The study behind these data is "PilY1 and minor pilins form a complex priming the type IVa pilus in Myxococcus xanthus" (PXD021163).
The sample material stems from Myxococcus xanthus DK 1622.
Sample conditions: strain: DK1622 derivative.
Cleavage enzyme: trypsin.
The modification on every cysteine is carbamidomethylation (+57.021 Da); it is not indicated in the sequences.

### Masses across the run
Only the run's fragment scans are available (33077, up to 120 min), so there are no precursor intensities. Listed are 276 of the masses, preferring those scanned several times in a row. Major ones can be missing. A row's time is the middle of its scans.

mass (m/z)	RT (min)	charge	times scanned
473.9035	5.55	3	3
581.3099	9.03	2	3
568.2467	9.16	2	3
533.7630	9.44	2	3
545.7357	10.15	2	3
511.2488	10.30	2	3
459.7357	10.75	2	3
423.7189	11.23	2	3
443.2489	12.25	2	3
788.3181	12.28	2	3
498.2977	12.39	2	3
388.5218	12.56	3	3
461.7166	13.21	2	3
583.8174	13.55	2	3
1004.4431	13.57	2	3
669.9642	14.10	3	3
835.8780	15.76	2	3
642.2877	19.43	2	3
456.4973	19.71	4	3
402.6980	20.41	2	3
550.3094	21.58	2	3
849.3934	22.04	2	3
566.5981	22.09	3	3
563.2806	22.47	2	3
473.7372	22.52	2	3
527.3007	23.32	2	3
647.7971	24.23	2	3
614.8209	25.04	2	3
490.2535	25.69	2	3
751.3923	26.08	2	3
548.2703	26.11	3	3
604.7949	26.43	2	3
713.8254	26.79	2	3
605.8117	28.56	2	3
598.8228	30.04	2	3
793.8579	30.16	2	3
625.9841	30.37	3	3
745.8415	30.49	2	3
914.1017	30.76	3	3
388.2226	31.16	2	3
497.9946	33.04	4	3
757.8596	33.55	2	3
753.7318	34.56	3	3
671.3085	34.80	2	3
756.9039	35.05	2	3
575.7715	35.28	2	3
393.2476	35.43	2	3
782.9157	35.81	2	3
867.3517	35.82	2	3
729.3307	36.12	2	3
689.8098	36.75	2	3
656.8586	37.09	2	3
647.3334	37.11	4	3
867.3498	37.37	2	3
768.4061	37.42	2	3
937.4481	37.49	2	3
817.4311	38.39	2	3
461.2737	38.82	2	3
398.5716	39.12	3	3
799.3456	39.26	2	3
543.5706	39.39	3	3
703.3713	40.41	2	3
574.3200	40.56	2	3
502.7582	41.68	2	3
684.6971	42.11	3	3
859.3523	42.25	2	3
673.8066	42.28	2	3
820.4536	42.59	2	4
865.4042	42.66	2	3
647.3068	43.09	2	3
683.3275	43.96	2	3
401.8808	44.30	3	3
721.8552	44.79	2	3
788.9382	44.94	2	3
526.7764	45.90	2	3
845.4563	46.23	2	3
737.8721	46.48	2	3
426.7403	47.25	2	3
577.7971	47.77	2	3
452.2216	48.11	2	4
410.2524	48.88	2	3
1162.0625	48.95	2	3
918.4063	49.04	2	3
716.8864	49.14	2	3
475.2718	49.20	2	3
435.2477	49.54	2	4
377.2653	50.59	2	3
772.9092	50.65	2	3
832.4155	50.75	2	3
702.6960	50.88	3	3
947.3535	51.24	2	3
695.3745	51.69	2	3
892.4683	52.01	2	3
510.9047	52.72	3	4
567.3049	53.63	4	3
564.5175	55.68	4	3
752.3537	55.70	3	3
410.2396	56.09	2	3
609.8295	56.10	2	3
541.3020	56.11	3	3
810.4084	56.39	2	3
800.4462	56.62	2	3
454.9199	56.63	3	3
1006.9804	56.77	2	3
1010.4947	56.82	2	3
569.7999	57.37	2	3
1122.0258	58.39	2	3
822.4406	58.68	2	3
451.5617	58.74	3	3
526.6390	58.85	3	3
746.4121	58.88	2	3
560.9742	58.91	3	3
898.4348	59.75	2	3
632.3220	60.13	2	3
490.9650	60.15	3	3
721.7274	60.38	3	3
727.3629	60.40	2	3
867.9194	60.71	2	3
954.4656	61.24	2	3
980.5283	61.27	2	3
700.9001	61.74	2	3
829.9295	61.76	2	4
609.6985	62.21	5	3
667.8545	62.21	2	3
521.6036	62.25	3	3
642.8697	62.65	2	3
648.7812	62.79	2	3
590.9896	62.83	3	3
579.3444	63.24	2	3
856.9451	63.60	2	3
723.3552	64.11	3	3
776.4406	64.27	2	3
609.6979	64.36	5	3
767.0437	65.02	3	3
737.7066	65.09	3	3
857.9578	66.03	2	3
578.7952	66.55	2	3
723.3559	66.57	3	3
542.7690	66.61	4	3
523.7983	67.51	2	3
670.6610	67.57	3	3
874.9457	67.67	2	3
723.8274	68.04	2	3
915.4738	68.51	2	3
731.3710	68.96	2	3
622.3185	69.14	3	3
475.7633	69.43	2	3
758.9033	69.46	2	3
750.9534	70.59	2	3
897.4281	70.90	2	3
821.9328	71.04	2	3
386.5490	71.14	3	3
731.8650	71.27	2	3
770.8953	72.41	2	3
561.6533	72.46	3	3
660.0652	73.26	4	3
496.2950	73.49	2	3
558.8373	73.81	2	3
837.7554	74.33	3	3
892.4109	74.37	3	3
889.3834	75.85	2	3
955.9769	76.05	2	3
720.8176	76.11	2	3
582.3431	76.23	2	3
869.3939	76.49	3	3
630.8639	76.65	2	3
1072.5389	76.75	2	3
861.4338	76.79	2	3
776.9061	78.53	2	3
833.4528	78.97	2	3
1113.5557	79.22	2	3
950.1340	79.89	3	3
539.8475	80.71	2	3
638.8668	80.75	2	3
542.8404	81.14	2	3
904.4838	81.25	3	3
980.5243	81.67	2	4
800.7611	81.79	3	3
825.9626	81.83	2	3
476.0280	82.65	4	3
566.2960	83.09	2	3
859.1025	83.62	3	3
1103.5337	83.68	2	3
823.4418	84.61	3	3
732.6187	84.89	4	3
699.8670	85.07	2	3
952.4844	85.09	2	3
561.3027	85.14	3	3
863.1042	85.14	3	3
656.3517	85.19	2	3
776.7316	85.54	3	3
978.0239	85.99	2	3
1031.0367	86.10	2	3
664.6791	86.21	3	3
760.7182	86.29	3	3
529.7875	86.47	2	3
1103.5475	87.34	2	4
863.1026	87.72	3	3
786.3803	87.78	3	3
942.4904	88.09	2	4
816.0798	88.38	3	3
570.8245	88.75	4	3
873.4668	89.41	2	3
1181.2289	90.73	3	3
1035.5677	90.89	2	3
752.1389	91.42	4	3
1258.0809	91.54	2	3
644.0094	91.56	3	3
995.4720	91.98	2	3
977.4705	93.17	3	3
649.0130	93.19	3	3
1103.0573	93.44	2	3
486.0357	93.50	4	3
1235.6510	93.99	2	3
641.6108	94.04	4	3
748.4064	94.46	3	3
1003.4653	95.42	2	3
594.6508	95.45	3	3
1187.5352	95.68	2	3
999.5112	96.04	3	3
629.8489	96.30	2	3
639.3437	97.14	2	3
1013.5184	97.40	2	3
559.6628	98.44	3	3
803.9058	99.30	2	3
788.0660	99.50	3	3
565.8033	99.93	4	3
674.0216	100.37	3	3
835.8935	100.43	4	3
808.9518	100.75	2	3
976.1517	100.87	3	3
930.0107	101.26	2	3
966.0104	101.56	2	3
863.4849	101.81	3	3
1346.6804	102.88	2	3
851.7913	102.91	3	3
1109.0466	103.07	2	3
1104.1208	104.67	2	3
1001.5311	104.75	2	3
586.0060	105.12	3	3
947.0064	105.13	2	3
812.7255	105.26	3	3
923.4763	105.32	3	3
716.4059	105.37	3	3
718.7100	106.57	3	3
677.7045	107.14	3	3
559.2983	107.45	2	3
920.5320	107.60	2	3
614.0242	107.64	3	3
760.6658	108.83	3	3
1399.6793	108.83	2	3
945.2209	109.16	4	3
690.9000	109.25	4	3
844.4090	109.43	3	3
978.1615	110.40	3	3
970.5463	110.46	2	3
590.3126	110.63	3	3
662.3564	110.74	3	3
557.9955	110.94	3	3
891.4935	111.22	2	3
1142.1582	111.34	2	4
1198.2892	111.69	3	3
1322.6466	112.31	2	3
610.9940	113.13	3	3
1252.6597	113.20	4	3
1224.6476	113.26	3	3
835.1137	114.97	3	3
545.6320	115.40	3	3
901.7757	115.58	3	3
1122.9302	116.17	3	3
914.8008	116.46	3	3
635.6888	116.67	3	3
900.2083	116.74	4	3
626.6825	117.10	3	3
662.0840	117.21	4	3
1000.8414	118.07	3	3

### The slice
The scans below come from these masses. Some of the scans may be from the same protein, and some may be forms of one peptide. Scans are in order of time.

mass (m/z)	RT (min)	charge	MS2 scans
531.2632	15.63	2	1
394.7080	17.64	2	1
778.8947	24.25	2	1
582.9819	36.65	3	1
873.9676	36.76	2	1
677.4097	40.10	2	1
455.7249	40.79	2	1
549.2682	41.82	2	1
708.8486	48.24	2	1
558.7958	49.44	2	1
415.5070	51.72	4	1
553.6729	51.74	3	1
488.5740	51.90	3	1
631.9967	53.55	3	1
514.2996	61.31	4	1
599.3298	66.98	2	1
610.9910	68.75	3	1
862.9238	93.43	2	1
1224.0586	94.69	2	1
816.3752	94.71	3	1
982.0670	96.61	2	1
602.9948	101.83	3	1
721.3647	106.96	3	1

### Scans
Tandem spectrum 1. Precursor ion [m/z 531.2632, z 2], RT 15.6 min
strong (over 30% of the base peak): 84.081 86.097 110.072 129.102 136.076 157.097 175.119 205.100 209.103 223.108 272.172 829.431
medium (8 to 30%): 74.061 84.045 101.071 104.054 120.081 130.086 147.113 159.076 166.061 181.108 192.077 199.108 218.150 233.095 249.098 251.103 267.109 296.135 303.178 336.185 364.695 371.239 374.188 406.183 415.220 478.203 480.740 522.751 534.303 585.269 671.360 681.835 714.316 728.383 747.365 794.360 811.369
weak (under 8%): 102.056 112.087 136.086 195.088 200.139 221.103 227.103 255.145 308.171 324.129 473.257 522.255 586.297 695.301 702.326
Peak identities: 175.12 y1 | 272.17 y2 | 371.24 y3 | 534.30 y4 | 671.36 y5 | 336.19 y5^2+ | 728.38 y6 | 364.70 y6^2+ | 829.43 y7 | 415.22 y7^2+ | 480.74 y8^2+ | 233.10 b2 | 255.15 y2-NH3 | 74.06 a1 | 205.10 a2 | 522.26 precursor-H2O^2+ | 522.75 precursor-NH3^2+ | 159.08 internal-TG | 195.09 internal-GH | 296.14 internal-TGH | 104.05 imm(M) | 110.07 imm(H) | 112.09 imm(R-NH3) | 136.08 imm(Y)
First choice: TMTGHYVPR [99%]

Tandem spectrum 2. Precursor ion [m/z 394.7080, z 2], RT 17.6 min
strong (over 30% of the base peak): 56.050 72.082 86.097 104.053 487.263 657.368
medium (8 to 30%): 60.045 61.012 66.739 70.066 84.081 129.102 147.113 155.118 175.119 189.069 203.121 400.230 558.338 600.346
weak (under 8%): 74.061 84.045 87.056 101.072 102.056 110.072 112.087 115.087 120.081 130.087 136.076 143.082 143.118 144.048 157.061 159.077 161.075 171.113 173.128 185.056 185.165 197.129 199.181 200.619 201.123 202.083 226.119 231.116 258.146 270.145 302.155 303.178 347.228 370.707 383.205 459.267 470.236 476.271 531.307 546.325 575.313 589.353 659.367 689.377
Peak identities: 175.12 y1 | 303.18 y2 | 400.23 y3 | 487.26 y4 | 600.35 y5 | 657.37 y6 | 189.07 b2 | 302.16 b3 | 383.21 y3-NH3 | 470.24 y4-NH3 | 161.08 a2 | 143.12 internal-GL-CO | 171.11 internal-GL | 173.13 internal-LS-CO | 201.12 internal-LS | 226.12 internal-PQ | 258.15 internal-GLS | 60.05 imm(S) | 70.07 imm(P) | 84.05 imm(Q-NH3) | 86.10 imm(L/I) | 101.07 imm(Q) | 104.05 imm(M) | 112.09 imm(R-NH3)
First choice: MGLSPQR [99%]

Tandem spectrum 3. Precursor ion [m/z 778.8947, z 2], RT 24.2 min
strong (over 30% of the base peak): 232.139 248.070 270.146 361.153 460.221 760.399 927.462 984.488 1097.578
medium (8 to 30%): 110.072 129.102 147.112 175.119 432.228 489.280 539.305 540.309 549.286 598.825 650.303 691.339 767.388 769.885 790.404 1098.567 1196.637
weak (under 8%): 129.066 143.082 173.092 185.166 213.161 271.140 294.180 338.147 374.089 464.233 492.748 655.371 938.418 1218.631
Peak identities: 175.12 y1 | 232.14 y2 | 489.28 y4 | 691.34 y6 | 790.40 y7 | 927.46 y8 | 464.23 y8^2+ | 984.49 y9 | 492.75 y9^2+ | 1097.58 y10 | 549.29 y10^2+ | 1196.64 y11 | 598.83 y11^2+ | 655.37 y12^2+ | 248.07 b2 | 361.15 b3 | 460.22 b4 | 767.39 b7 | 432.23 a4 | 769.89 precursor-H2O^2+ | 185.17 internal-IV-CO | 213.16 internal-IV | 110.07 imm(H)
First choice: SCIVLGHVSDKEGR [99%]

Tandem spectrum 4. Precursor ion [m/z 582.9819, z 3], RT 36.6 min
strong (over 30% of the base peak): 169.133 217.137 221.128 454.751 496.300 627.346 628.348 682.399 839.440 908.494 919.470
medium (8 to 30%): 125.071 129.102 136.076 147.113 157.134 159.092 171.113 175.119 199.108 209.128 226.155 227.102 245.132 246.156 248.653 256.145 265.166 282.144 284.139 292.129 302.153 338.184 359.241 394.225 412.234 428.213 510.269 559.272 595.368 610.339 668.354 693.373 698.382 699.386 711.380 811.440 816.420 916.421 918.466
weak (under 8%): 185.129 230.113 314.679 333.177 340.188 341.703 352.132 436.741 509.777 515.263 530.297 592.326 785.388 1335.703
Peak identities: 175.12 y1 | 246.16 y2 | 359.24 y3 | 496.30 y4 | 248.65 y4^2+ | 595.37 y5 | 682.40 y6 | 341.70 y6^2+ | 811.44 y7 | 908.49 y8 | 454.75 y8^2+ | 1335.70 y12 | 668.35 y12^2+ | 226.16 b2 | 412.23 b3 | 610.34 b5 | 711.38 b6 | 839.44 b7 | 509.78 y9-H2O^2+ | 510.27 y9-NH3^2+ | 209.13 b2-NH3 | 394.23 b3-H2O | 592.33 b5-H2O | 693.37 b6-H2O | 919.47 b8-NH3 | 157.13 internal-LA-CO | 171.11 internal-PT-CO | 185.13 internal-LA | 199.11 internal-PT | 227.10 internal-PE | 230.11 internal-TQ | 256.15 internal-PW-CO | 284.14 internal-PW | 428.21 internal-PTTQ | 159.09 imm(W)
First choice: KPWPTTQPESVHLAR [99%]

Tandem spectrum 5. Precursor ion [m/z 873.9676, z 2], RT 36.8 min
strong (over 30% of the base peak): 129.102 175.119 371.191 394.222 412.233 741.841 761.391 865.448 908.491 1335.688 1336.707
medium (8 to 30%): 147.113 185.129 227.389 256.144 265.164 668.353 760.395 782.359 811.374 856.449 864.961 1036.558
The same neutral mass as scan 4, at another charge and at about the same time. The peaks in common include scan 4's b3, y1, y8, y12 and y12^2+.
Peak identities: 175.12 y1 | 908.49 y8 | 1036.56 y9 | 1335.69 y12 | 668.35 y12^2+ | 761.39 y13^2+ | 412.23 b3 | 394.22 b3-H2O | 864.96 precursor-H2O^2+ | 865.45 precursor-NH3^2+ | 185.13 internal-LA
First choice: KPWPTTQPESVHLAR [90%]

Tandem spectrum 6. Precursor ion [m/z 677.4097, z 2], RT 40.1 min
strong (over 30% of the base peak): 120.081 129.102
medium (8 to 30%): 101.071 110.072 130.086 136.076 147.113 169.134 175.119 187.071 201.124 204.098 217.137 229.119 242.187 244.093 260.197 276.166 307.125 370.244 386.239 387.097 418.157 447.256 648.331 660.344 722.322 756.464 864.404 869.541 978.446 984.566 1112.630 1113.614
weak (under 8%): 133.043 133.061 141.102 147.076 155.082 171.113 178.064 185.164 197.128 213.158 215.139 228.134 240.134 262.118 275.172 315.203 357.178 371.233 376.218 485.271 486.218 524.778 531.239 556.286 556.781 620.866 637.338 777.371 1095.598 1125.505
Peak identities: 147.11 y1 | 275.17 y2 | 376.22 y3 | 447.26 y4 | 756.46 y7 | 869.54 y8 | 984.57 y9 | 1112.63 y10 | 620.87 y11^2+ | 242.19 b2 | 370.24 b3 | 485.27 b4 | 129.10 y1-H2O | 130.09 y1-NH3 | 1095.60 y10-NH3 | 357.18 internal-QDL | 101.07 imm(Q)
First choice: LKQDLPVLATQK [99%]

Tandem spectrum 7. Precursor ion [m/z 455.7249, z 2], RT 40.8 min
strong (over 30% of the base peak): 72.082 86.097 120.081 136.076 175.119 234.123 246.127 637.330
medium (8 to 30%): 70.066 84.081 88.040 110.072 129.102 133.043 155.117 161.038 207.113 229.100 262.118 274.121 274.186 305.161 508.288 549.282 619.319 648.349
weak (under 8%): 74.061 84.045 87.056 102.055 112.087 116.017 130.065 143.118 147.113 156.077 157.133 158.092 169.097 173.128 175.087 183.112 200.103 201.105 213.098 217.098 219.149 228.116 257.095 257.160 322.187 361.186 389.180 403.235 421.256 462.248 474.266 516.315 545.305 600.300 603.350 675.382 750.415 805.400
Peak identities: 175.12 y1 | 322.19 y2 | 421.26 y3 | 508.29 y4 | 637.33 y5 | 750.42 y6 | 274.12 b2 | 158.09 y1-NH3 | 305.16 y2-NH3 | 619.32 y5-H2O | 133.04 a1 | 246.13 a2 | 72.08 imm(V) | 84.05 imm(E-H2O) | 86.10 imm(L/I) | 102.06 imm(E) | 112.09 imm(R-NH3) | 120.08 imm(F)
First choice: CIESVFR [99%]
Probably mixed in: NFVSGMVR [z=2] - 262.12 b2 | 274.19 y2 | 361.19 b3 | 462.25 y4 | 549.28 y5 | 648.35 y6

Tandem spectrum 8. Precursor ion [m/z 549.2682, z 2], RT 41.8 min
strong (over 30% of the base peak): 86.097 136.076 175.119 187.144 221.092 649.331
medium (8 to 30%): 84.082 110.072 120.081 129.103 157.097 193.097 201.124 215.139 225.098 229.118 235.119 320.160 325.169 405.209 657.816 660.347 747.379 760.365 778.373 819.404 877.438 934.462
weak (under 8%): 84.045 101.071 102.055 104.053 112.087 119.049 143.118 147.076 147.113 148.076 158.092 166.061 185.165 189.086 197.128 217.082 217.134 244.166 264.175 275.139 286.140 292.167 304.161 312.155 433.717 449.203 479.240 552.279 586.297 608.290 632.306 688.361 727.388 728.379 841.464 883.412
Peak identities: 175.12 y1 | 304.16 y2 | 405.21 y3 | 552.28 y4 | 649.33 y5 | 325.17 y5^2+ | 778.37 y6 | 877.44 y7 | 934.46 y8 | 221.09 b2 | 320.16 b3 | 449.20 b4 | 158.09 y1-NH3 | 632.31 y5-NH3 | 760.37 y6-H2O | 193.10 a2 | 292.17 a3 | 129.10 internal-GV-CO | 157.10 internal-GV | 201.12 internal-VE-CO | 229.12 internal-VE | 286.14 internal-GVE | 84.05 imm(E-H2O) | 102.06 imm(E) | 112.09 imm(R-NH3) | 120.08 imm(F) | 136.08 imm(Y)
First choice: YGVEPFTER [99%]

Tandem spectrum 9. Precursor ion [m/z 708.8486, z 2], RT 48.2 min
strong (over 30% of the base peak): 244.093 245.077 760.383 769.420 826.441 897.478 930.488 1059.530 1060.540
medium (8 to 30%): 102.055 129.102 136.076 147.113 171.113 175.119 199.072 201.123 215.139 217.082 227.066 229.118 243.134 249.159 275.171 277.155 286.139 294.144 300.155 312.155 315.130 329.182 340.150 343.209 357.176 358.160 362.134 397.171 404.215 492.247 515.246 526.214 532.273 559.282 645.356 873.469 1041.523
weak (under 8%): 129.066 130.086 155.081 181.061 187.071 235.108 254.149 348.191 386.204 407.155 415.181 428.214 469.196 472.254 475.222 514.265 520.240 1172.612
Peak identities: 147.11 y1 | 275.17 y3 | 404.22 y4 | 532.27 y5 | 645.36 y6 | 760.38 y7 | 873.47 y8 | 930.49 y9 | 1059.53 y10 | 1172.61 y11 | 245.08 b2 | 358.16 b3 | 129.10 y1-H2O | 130.09 y1-NH3 | 201.12 y2-NH3 | 386.20 y4-H2O | 514.27 y5-H2O | 515.25 y5-NH3 | 1041.52 y10-H2O | 227.07 b2-H2O | 340.15 b3-H2O | 469.20 b4-H2O | 526.21 b5-H2O | 102.06 a1 | 217.08 a2 | 129.07 internal-GA | 171.11 internal-GL | 187.07 internal-EG | 215.14 internal-LE-CO | 229.12 internal-DL | 243.13 internal-LE | 286.14 internal-GLD | 300.16 internal-LEG | 315.13 internal-QEG | 357.18 internal-DIQ | 415.18 internal-DLEG | 428.21 internal-IQEG
First choice: EDLEGLDIQEGAK [99%]

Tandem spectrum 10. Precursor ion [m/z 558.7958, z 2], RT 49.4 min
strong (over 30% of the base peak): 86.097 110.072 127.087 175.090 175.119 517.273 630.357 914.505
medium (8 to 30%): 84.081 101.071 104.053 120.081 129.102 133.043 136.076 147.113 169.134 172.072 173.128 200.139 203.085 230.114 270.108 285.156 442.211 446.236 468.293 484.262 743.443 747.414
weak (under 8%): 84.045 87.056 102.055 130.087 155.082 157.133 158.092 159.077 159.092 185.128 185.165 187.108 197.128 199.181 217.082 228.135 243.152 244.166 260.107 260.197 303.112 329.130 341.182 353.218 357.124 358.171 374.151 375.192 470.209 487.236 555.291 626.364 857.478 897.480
Peak identities: 175.12 y1 | 446.24 y4 | 517.27 y5 | 630.36 y6 | 743.44 y7 | 857.48 y8 | 914.51 y9 | 203.09 b2 | 260.11 b3 | 374.15 b4 | 487.24 b5 | 158.09 y1-NH3 | 358.17 y3-NH3 | 897.48 y9-NH3 | 357.12 b4-NH3 | 470.21 b5-NH3 | 175.09 a2 | 157.13 internal-IA-CO | 172.07 internal-GN | 185.13 internal-IA | 200.14 internal-NL-CO | 228.14 internal-NL | 285.16 internal-GNL | 303.11 internal-MGN | 84.05 imm(E-H2O) | 86.10 imm(L/I) | 87.06 imm(N) | 102.06 imm(E) | 104.05 imm(M)
First choice: AMGNLIAAAER [99%]

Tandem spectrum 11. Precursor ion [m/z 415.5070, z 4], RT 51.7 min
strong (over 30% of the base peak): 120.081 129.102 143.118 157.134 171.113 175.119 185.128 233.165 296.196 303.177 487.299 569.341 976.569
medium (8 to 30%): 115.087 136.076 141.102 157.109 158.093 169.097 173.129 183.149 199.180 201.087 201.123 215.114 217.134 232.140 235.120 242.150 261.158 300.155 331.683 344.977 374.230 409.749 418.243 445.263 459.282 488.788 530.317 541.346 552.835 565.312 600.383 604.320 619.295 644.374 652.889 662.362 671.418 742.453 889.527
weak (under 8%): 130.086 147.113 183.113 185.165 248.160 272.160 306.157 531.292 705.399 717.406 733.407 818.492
Peak identities: 175.12 y1 | 232.14 y2 | 303.18 y3 | 487.30 y5 | 600.38 y6 | 671.42 y7 | 742.45 y8 | 976.57 y10 | 488.79 y10^2+ | 552.84 y11^2+ | 652.89 y13^2+ | 171.11 b2 | 242.15 b3 | 459.28 b9^2+ | 530.32 b11^2+ | 157.11 y1-H2O | 158.09 y1-NH3 | 215.11 y2-NH3 | 644.37 y13-NH3^2+ | 143.12 a2 | 272.16 internal-ALS | 306.16 internal-PHA
First choice: AVALSIKPHAAIALAGR [99%]

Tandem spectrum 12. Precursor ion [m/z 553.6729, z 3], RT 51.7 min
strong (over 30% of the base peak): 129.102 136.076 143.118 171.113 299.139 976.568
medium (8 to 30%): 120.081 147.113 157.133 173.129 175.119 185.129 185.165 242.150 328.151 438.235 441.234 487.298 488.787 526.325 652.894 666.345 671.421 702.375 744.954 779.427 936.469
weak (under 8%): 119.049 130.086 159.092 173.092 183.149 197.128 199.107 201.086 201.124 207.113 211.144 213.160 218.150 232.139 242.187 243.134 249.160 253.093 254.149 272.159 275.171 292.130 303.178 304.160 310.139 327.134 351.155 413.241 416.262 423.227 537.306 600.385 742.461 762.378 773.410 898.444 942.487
Same neutral mass as scan 11, in a different charge state and at about the same time. The peaks in common include that scan's y3, y5, y6, y7, y8, y10, y10^2+ and y13^2+.
Peak identities: 175.12 y1 | 232.14 y2 | 303.18 y3 | 416.26 y4 | 487.30 y5 | 600.39 y6 | 671.42 y7 | 742.46 y8 | 976.57 y10 | 488.79 y10^2+ | 652.89 y13^2+ | 744.95 y15^2+ | 171.11 b2 | 242.15 b3 | 143.12 a2 | 254.15 internal-ALS-H2O | 272.16 internal-ALS
First choice: AVALSIKPHAAIALAGR [99%]

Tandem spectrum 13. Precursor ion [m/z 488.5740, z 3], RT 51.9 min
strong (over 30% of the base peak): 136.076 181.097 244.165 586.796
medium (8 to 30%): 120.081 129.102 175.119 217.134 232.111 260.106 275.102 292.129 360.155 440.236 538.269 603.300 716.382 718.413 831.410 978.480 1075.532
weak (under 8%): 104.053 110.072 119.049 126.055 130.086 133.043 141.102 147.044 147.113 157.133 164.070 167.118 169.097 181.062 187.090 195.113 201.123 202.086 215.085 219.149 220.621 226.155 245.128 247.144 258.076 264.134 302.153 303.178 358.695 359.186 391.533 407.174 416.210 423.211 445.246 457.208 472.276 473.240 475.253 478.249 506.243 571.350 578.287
Peak identities: 175.12 y1 | 303.18 y2 | 440.24 y3 | 220.62 y3^2+ | 603.30 y4 | 302.15 y4^2+ | 716.38 y5 | 358.70 y5^2+ | 831.41 y6 | 416.21 y6^2+ | 978.48 y7 | 1075.53 y8 | 538.27 y8^2+ | 586.80 y9^2+ | 391.53 y9^3+ | 292.13 b2 | 423.21 y3-NH3 | 578.29 y9-NH3^2+ | 275.10 b2-NH3 | 264.13 a2 | 167.12 internal-PP-CO | 195.11 internal-PP | 217.13 internal-PF-CO | 245.13 internal-PF | 360.16 internal-PFD | 457.21 internal-PPFD | 473.24 internal-PFDL | 110.07 imm(H) | 120.08 imm(F) | 136.08 imm(Y)
First choice: YQPPFDLYHQR [99%]
Probably mixed in: CVFVIDPK [z=2] - 147.11 y1 | 244.17 y2 | 260.11 b2 | 407.17 b3 | 472.28 y4 | 506.24 b4 | 718.41 y6

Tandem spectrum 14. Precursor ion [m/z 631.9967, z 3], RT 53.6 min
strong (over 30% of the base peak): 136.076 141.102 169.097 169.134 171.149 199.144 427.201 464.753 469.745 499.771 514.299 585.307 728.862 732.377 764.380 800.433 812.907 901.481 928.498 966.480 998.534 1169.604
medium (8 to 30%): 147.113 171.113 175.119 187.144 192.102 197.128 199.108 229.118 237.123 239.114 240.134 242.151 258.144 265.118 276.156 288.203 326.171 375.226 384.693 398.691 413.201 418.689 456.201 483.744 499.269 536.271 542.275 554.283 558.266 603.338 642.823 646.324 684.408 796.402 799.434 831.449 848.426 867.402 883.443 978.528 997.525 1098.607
Peak identities: 147.11 y1 | 276.16 y2 | 375.23 y3 | 603.34 y5 | 732.38 y6 | 831.45 y7 | 928.50 y8 | 464.75 y8^2+ | 1098.61 y10 | 883.44 y16^2+ | 558.27 b5 | 398.69 b7^2+ | 427.20 b8^2+ | 966.48 b9 | 483.74 b9^2+ | 646.32 b12^2+ | 258.14 y2-H2O | 240.13 b3-NH3 | 418.69 b8-NH3^2+ | 326.17 internal-PVE | 554.28 internal-PVEVE
First choice: KAGWDTHGLPVEVEVEK [99%]

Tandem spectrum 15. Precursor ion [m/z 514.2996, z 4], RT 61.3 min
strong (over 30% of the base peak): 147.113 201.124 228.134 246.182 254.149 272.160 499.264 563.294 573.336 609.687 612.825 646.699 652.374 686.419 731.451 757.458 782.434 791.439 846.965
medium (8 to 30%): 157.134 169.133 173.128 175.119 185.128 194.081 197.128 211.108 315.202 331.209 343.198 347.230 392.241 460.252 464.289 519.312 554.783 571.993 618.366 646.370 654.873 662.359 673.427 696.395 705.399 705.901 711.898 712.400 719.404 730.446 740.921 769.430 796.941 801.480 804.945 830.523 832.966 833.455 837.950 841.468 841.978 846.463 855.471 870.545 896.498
Peak identities: 147.11 y1 | 246.18 y2 | 347.23 y3 | 519.31 y5 | 705.90 y13^2+ | 571.99 y15^3+ | 609.69 y16^3+ | 652.37 y17^3+ | 228.13 b2 | 612.83 b10^2+ | 662.36 b11^2+ | 711.90 b12^2+ | 201.12 y4-NH3^2+ | 211.11 b2-NH3 | 896.50 b16-NH3^2+ | 712.40 b12^2+ 13C
First choice: VQLFRPDRPDVVITATVK [99%]
Probably mixed in: ASIAILEGVR [z=2] - 175.12 y1 | 272.16 b3 | 331.21 y3 | 343.20 b4 | 460.25 y4 | 573.34 y5 | 686.42 y6 | 757.46 y7 | 870.55 y8

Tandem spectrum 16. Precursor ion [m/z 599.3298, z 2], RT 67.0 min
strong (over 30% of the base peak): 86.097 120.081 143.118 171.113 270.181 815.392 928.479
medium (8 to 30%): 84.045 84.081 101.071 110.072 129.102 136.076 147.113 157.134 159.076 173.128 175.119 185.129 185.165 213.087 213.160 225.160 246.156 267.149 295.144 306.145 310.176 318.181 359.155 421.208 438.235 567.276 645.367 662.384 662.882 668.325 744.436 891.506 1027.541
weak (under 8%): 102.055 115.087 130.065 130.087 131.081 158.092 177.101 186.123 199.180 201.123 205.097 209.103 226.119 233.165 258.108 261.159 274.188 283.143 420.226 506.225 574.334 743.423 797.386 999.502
Peak identities: 147.11 y1 | 310.18 y2 | 438.24 y3 | 567.28 y4 | 668.33 y5 | 815.39 y6 | 928.48 y7 | 1027.54 y8 | 171.11 b2 | 270.18 b3 | 129.10 y1-H2O | 130.09 y1-NH3 | 420.23 y3-H2O | 421.21 y3-NH3 | 797.39 y6-H2O | 143.12 a2 | 185.17 internal-LV-CO | 213.16 internal-LV | 233.17 internal-LF-CO | 258.11 internal-EQ | 261.16 internal-LF | 359.16 internal-TEQ | 506.23 internal-FTEQ | 84.05 imm(E-H2O) | 84.08 imm(K-NH3) | 86.10 imm(L/I) | 101.07 imm(Q) | 102.06 imm(E) | 120.08 imm(F) | 136.08 imm(Y)
First choice: GLVLFTEQYK [99%]

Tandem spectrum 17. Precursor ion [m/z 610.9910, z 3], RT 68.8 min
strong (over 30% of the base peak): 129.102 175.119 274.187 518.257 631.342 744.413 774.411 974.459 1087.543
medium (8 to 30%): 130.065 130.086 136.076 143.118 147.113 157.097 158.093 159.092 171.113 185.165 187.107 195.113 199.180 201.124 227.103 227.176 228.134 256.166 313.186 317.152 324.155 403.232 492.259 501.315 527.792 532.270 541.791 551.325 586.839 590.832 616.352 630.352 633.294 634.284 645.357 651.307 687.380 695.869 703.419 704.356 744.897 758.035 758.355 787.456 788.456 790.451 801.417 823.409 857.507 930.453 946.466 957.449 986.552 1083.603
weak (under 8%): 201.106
Peak identities: 175.12 y1 | 274.19 y2 | 403.23 y3 | 518.26 y4 | 631.34 y5 | 857.51 y7 | 986.55 y8 | 1083.60 y9 | 590.83 y10^2+ | 651.31 b6 | 974.46 b9 | 1087.54 b10 | 158.09 y1-NH3 | 633.29 b6-H2O | 634.28 b6-NH3 | 317.15 b6-H2O^2+ | 946.47 a9 | 195.11 internal-PP | 199.18 internal-II-CO | 227.10 internal-PE | 227.18 internal-II | 324.16 internal-PPE | 136.08 imm(Y)
First choice: SKGNYTPPEIILDEVR [95%]

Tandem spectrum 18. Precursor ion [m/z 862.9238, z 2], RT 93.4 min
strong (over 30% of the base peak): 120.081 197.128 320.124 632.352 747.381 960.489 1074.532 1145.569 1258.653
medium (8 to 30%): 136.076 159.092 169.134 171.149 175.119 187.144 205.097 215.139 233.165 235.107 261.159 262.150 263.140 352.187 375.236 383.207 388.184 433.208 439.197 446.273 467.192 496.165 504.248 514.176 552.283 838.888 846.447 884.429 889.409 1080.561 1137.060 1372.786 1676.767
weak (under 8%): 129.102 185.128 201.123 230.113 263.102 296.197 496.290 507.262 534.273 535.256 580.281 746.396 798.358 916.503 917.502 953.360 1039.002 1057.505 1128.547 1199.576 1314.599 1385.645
Peak identities: 175.12 y1 | 262.15 y2 | 375.24 y3 | 446.27 y4 | 632.35 y5 | 747.38 y6 | 846.45 y7 | 960.49 y8 | 1074.53 y9 | 1145.57 y10 | 1258.65 y11 | 205.10 b2 | 320.12 b3 | 467.19 b4 | 580.28 b5 | 1057.51 y9-NH3 | 1128.55 y10-NH3 | 439.20 a4 | 552.28 a5 | 185.13 internal-LA | 201.12 internal-LS | 233.17 internal-FL-CO | 235.11 internal-DF-CO | 261.16 internal-FL | 263.10 internal-DF | 433.21 internal-GDFL | 120.08 imm(F) | 159.09 imm(W)
First choice: FGDFLANNVDWALSR [99%]

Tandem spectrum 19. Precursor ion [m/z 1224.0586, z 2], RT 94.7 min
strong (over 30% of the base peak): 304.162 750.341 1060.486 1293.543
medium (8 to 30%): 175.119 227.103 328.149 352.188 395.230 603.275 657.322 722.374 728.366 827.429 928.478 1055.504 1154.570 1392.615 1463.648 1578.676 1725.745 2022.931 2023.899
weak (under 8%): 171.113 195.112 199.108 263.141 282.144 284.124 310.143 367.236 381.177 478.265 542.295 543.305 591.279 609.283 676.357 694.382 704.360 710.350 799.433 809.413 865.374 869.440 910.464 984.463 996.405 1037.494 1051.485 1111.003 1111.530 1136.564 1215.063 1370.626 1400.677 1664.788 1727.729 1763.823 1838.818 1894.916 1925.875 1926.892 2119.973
Peak identities: 175.12 y1 | 304.16 y2 | 603.28 y5 | 750.34 y6 | 865.37 y7 | 996.41 y8 | 1293.54 y11 | 1392.62 y12 | 1463.65 y13 | 1578.68 y14 | 1725.75 y15 | 1838.82 y16 | 1925.88 y17 | 2022.93 y18 | 2119.97 y19 | 1060.49 y19^2+ | 1111.00 y20^2+ | 227.10 b2 | 328.15 b3 | 609.28 b6 | 722.37 b7 | 869.44 b8 | 984.46 b9 | 1055.50 b10 | 1154.57 b11 | 1051.49 y19-H2O^2+ | 310.14 b3-H2O | 591.28 b6-H2O | 704.36 b7-H2O | 1037.49 b10-H2O | 1136.56 b11-H2O | 199.11 a2 | 694.38 a7 | 1215.06 precursor-H2O^2+ | 171.11 internal-AV | 195.11 internal-PP | 282.14 internal-PPS | 395.23 internal-PPSL | 542.30 internal-PPSLF | 657.32 internal-PPSLFD | 1926.89 y17 13C
First choice: PETPPSLFDAVPAEMDFPSDER [99%]

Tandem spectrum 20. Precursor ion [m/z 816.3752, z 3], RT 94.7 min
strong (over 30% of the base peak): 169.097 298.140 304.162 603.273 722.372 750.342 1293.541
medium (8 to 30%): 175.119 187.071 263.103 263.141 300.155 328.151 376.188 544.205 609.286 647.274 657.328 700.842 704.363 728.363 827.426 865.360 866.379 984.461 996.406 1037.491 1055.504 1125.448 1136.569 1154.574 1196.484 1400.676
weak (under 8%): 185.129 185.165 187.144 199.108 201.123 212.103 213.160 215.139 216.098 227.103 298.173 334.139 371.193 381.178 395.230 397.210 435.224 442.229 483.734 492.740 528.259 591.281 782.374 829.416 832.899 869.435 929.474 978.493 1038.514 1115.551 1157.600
Same neutral mass as scan 19, in a different charge state and at about the same time. Shared peaks include scan 19's b11, y1, y2, y5, y6, y7, y8 and y11.
Peak identities: 175.12 y1 | 304.16 y2 | 603.27 y5 | 750.34 y6 | 865.36 y7 | 996.41 y8 | 1125.45 y9 | 1196.48 y10 | 1293.54 y11 | 647.27 y11^2+ | 227.10 b2 | 328.15 b3 | 609.29 b6 | 722.37 b7 | 869.44 b8 | 984.46 b9 | 1055.50 b10 | 1154.57 b11 | 591.28 b6-H2O | 704.36 b7-H2O | 1037.49 b10-H2O | 1136.57 b11-H2O | 199.11 a2 | 300.16 a3 | 169.10 internal-PA | 201.12 internal-SL | 263.10 internal-FD | 298.14 internal-PAE | 334.14 internal-FDA | 376.19 internal-LFD | 395.23 internal-PPSL | 397.21 internal-VPAE | 544.21 internal-PAEMD | 657.33 internal-PPSLFD
First choice: PETPPSLFDAVPAEMDFPSDER [99%]
Probably mixed in: DALAALMVTYPSTHGVFEEEIR [z=3] - 187.07 b2 | 371.19 b4 | 442.23 b5 | 978.49 y8 | 1115.55 y9 | 1400.68 y12

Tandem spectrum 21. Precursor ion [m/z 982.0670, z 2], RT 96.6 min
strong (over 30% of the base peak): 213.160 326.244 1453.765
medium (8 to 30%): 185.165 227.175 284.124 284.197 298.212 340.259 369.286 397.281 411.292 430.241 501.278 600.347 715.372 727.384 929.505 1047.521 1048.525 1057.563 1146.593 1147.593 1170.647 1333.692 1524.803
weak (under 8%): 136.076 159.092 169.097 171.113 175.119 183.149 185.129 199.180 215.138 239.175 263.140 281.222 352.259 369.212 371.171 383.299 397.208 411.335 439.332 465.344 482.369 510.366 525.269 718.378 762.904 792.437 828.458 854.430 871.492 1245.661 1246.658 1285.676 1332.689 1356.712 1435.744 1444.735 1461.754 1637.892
Peak identities: 175.12 y1 | 430.24 y4 | 501.28 y5 | 600.35 y6 | 715.37 y7 | 828.46 y8 | 929.51 y9 | 1057.56 y10 | 1170.65 y11 | 1285.68 y12 | 1356.71 y13 | 1453.77 y14 | 727.38 y14^2+ | 1524.80 y15 | 762.90 y15^2+ | 1637.89 y16 | 213.16 b2 | 326.24 b3 | 439.33 b4 | 510.37 b5 | 1435.74 y14-H2O | 718.38 y14-H2O^2+ | 185.17 a2 | 411.34 a4 | 482.37 a5 | 169.10 internal-AP | 171.11 internal-VA | 185.13 internal-LA | 199.18 internal-LL-CO | 215.14 internal-TL | 227.18 internal-LL | 284.12 internal-PAD | 298.21 internal-LLA | 340.26 internal-LLL | 397.21 internal-PADL | 525.27 internal-PADLQ
First choice: VLLLAPADLQTLDVAPSAR [99%]
Probably mixed in: WTTLQSVVPQFLENSGR [z=2] - 1047.52 y9 | 1146.59 y10 | 1245.66 y11 | 1332.69 y12

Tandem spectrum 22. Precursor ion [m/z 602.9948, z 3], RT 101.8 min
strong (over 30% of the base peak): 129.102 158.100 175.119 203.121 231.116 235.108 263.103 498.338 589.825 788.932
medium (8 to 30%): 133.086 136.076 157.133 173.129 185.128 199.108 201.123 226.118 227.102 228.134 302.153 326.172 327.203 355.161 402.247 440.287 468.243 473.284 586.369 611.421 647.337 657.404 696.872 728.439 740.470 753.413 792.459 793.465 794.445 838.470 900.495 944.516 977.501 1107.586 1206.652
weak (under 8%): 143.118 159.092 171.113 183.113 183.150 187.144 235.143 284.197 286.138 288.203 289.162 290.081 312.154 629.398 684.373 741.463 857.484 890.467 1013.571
Peak identities: 175.12 y1 | 589.83 y9^2+ | 647.34 y10^2+ | 696.87 y11^2+ | 753.41 y12^2+ | 788.93 y13^2+ | 838.47 y14^2+ | 231.12 b2 | 302.15 b3 | 900.50 b9 | 890.47 y6-NH3 | 977.50 y7-NH3 | 203.12 a2 | 143.12 internal-VA-CO | 157.13 internal-AL-CO | 171.11 internal-VA | 173.13 internal-LS-CO | 183.11 internal-LS-H2O | 185.13 internal-AL | 201.12 internal-LS | 284.20 internal-VAL | 286.14 internal-VDA | 136.08 imm(Y) | 159.09 imm(W)
First choice: MVALVDALSNWYLRR [99%]
Probably mixed in: DFLPEVYSEAALALNR [z=3] - 263.10 b2 | 289.16 y2 | 402.25 y3 | 473.28 y4 | 586.37 y5 | 657.40 y6 | 728.44 y7 | 857.48 y8 | 944.52 y9 | 1107.59 y10 | 1206.65 y11

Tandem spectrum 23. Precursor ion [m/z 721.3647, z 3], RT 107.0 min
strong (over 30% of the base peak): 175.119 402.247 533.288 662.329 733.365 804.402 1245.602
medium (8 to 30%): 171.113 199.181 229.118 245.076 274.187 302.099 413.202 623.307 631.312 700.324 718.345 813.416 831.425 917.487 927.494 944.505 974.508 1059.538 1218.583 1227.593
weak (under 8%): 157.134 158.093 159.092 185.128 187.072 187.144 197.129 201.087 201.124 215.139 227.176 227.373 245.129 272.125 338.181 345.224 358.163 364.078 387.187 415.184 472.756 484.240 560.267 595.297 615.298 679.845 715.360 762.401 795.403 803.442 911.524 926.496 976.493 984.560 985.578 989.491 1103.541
Peak identities: 175.12 y1 | 274.19 y2 | 345.22 y3 | 402.25 y4 | 533.29 y5 | 662.33 y6 | 733.37 y7 | 804.40 y8 | 917.49 y9 | 974.51 y10 | 1103.54 y11 | 1218.58 y12 | 245.13 b2 | 560.27 b5 | 631.31 b6 | 718.35 b7 | 831.43 b8 | 944.51 b9 | 1059.54 b10 | 1245.60 b12 | 158.09 y1-NH3 | 700.32 b7-H2O | 813.42 b8-H2O | 926.50 b9-H2O | 1227.59 b12-H2O | 715.36 precursor-H2O^3+ | 157.13 internal-LA-CO | 171.11 internal-GL | 185.13 internal-LA | 187.07 internal-DA | 199.18 internal-LI-CO | 201.09 internal-AE | 201.12 internal-TV | 227.18 internal-LI | 229.12 internal-ID | 245.08 internal-DE | 272.13 internal-AAE | 302.10 internal-DEG | 358.16 internal-IDE | 387.19 internal-TVDA | 413.20 internal-PTVD | 415.18 internal-IDEG | 484.24 internal-PTVDA | 927.49 b9-H2O 13C
First choice: FPTVDASLIDEGLAAEMGAVR [99%]

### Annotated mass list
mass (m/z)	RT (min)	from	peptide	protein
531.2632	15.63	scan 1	TMTGHYVPR	ileS
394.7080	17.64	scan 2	MGLSPQR	ileS
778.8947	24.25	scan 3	SCIVLGHVSDKEGR	ileS
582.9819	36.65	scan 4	KPWPTTQPESVHLAR	ileS
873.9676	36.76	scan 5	KPWPTTQPESVHLAR	ileS
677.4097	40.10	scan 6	LKQDLPVLATQK	ileS
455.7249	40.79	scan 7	CIESVFR	ileS
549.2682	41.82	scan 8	YGVEPFTER	ileS
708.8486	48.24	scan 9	EDLEGLDIQEGAK	ileS
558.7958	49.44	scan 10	AMGNLIAAAER	Type I phosphodiesterase/nucleotide pyrophosphatase family protein (Q1D3Z5)
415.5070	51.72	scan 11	AVALSIKPHAAIALAGR	Type I phosphodiesterase/nucleotide pyrophosphatase family protein (Q1D3Z5)
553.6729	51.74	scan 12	AVALSIKPHAAIALAGR	Type I phosphodiesterase/nucleotide pyrophosphatase family protein (Q1D3Z5)
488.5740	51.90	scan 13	YQPPFDLYHQR	ileS
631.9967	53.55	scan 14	KAGWDTHGLPVEVEVEK	ileS
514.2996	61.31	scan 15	VQLFRPDRPDVVITATVK	ileS
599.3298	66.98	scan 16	GLVLFTEQYK	ileS
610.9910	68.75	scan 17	SKGNYTPPEIILDEVR	ileS
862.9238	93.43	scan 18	FGDFLANNVDWALSR	ileS
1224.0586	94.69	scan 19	PETPPSLFDAVPAEMDFPSDER	ileS
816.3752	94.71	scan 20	PETPPSLFDAVPAEMDFPSDER	ileS
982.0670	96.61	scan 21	VLLLAPADLQTLDVAPSAR	ileS
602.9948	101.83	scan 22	MVALVDALSNWYLRR	ileS
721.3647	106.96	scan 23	FPTVDASLIDEGLAAEMGAVR	ileS

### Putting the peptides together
- Scans 1, 2, 3, 4, 5, 6, 7, 8, 9, 13, 14, 15, 16, 17, 18, 19, 20, 21, 22 and 23: 18 peptides of Isoleucine--tRNA ligase (ileS, Q1CZ22). These scans cover residues 2-23, 80-105, 118-133, 275-286, 295-305, 406-415, 467-481, 633-639, 647-660, 665-680, 705-735, 744-762, 906-920 and 970-1005 of its 1247 residues.
- Scans 10, 11 and 12: 2 peptides of Type I phosphodiesterase/nucleotide pyrophosphatase family protein (MXAN_4457, Q1D3Z5). These scans cover residues 152-168 and 323-333 of its 542 residues.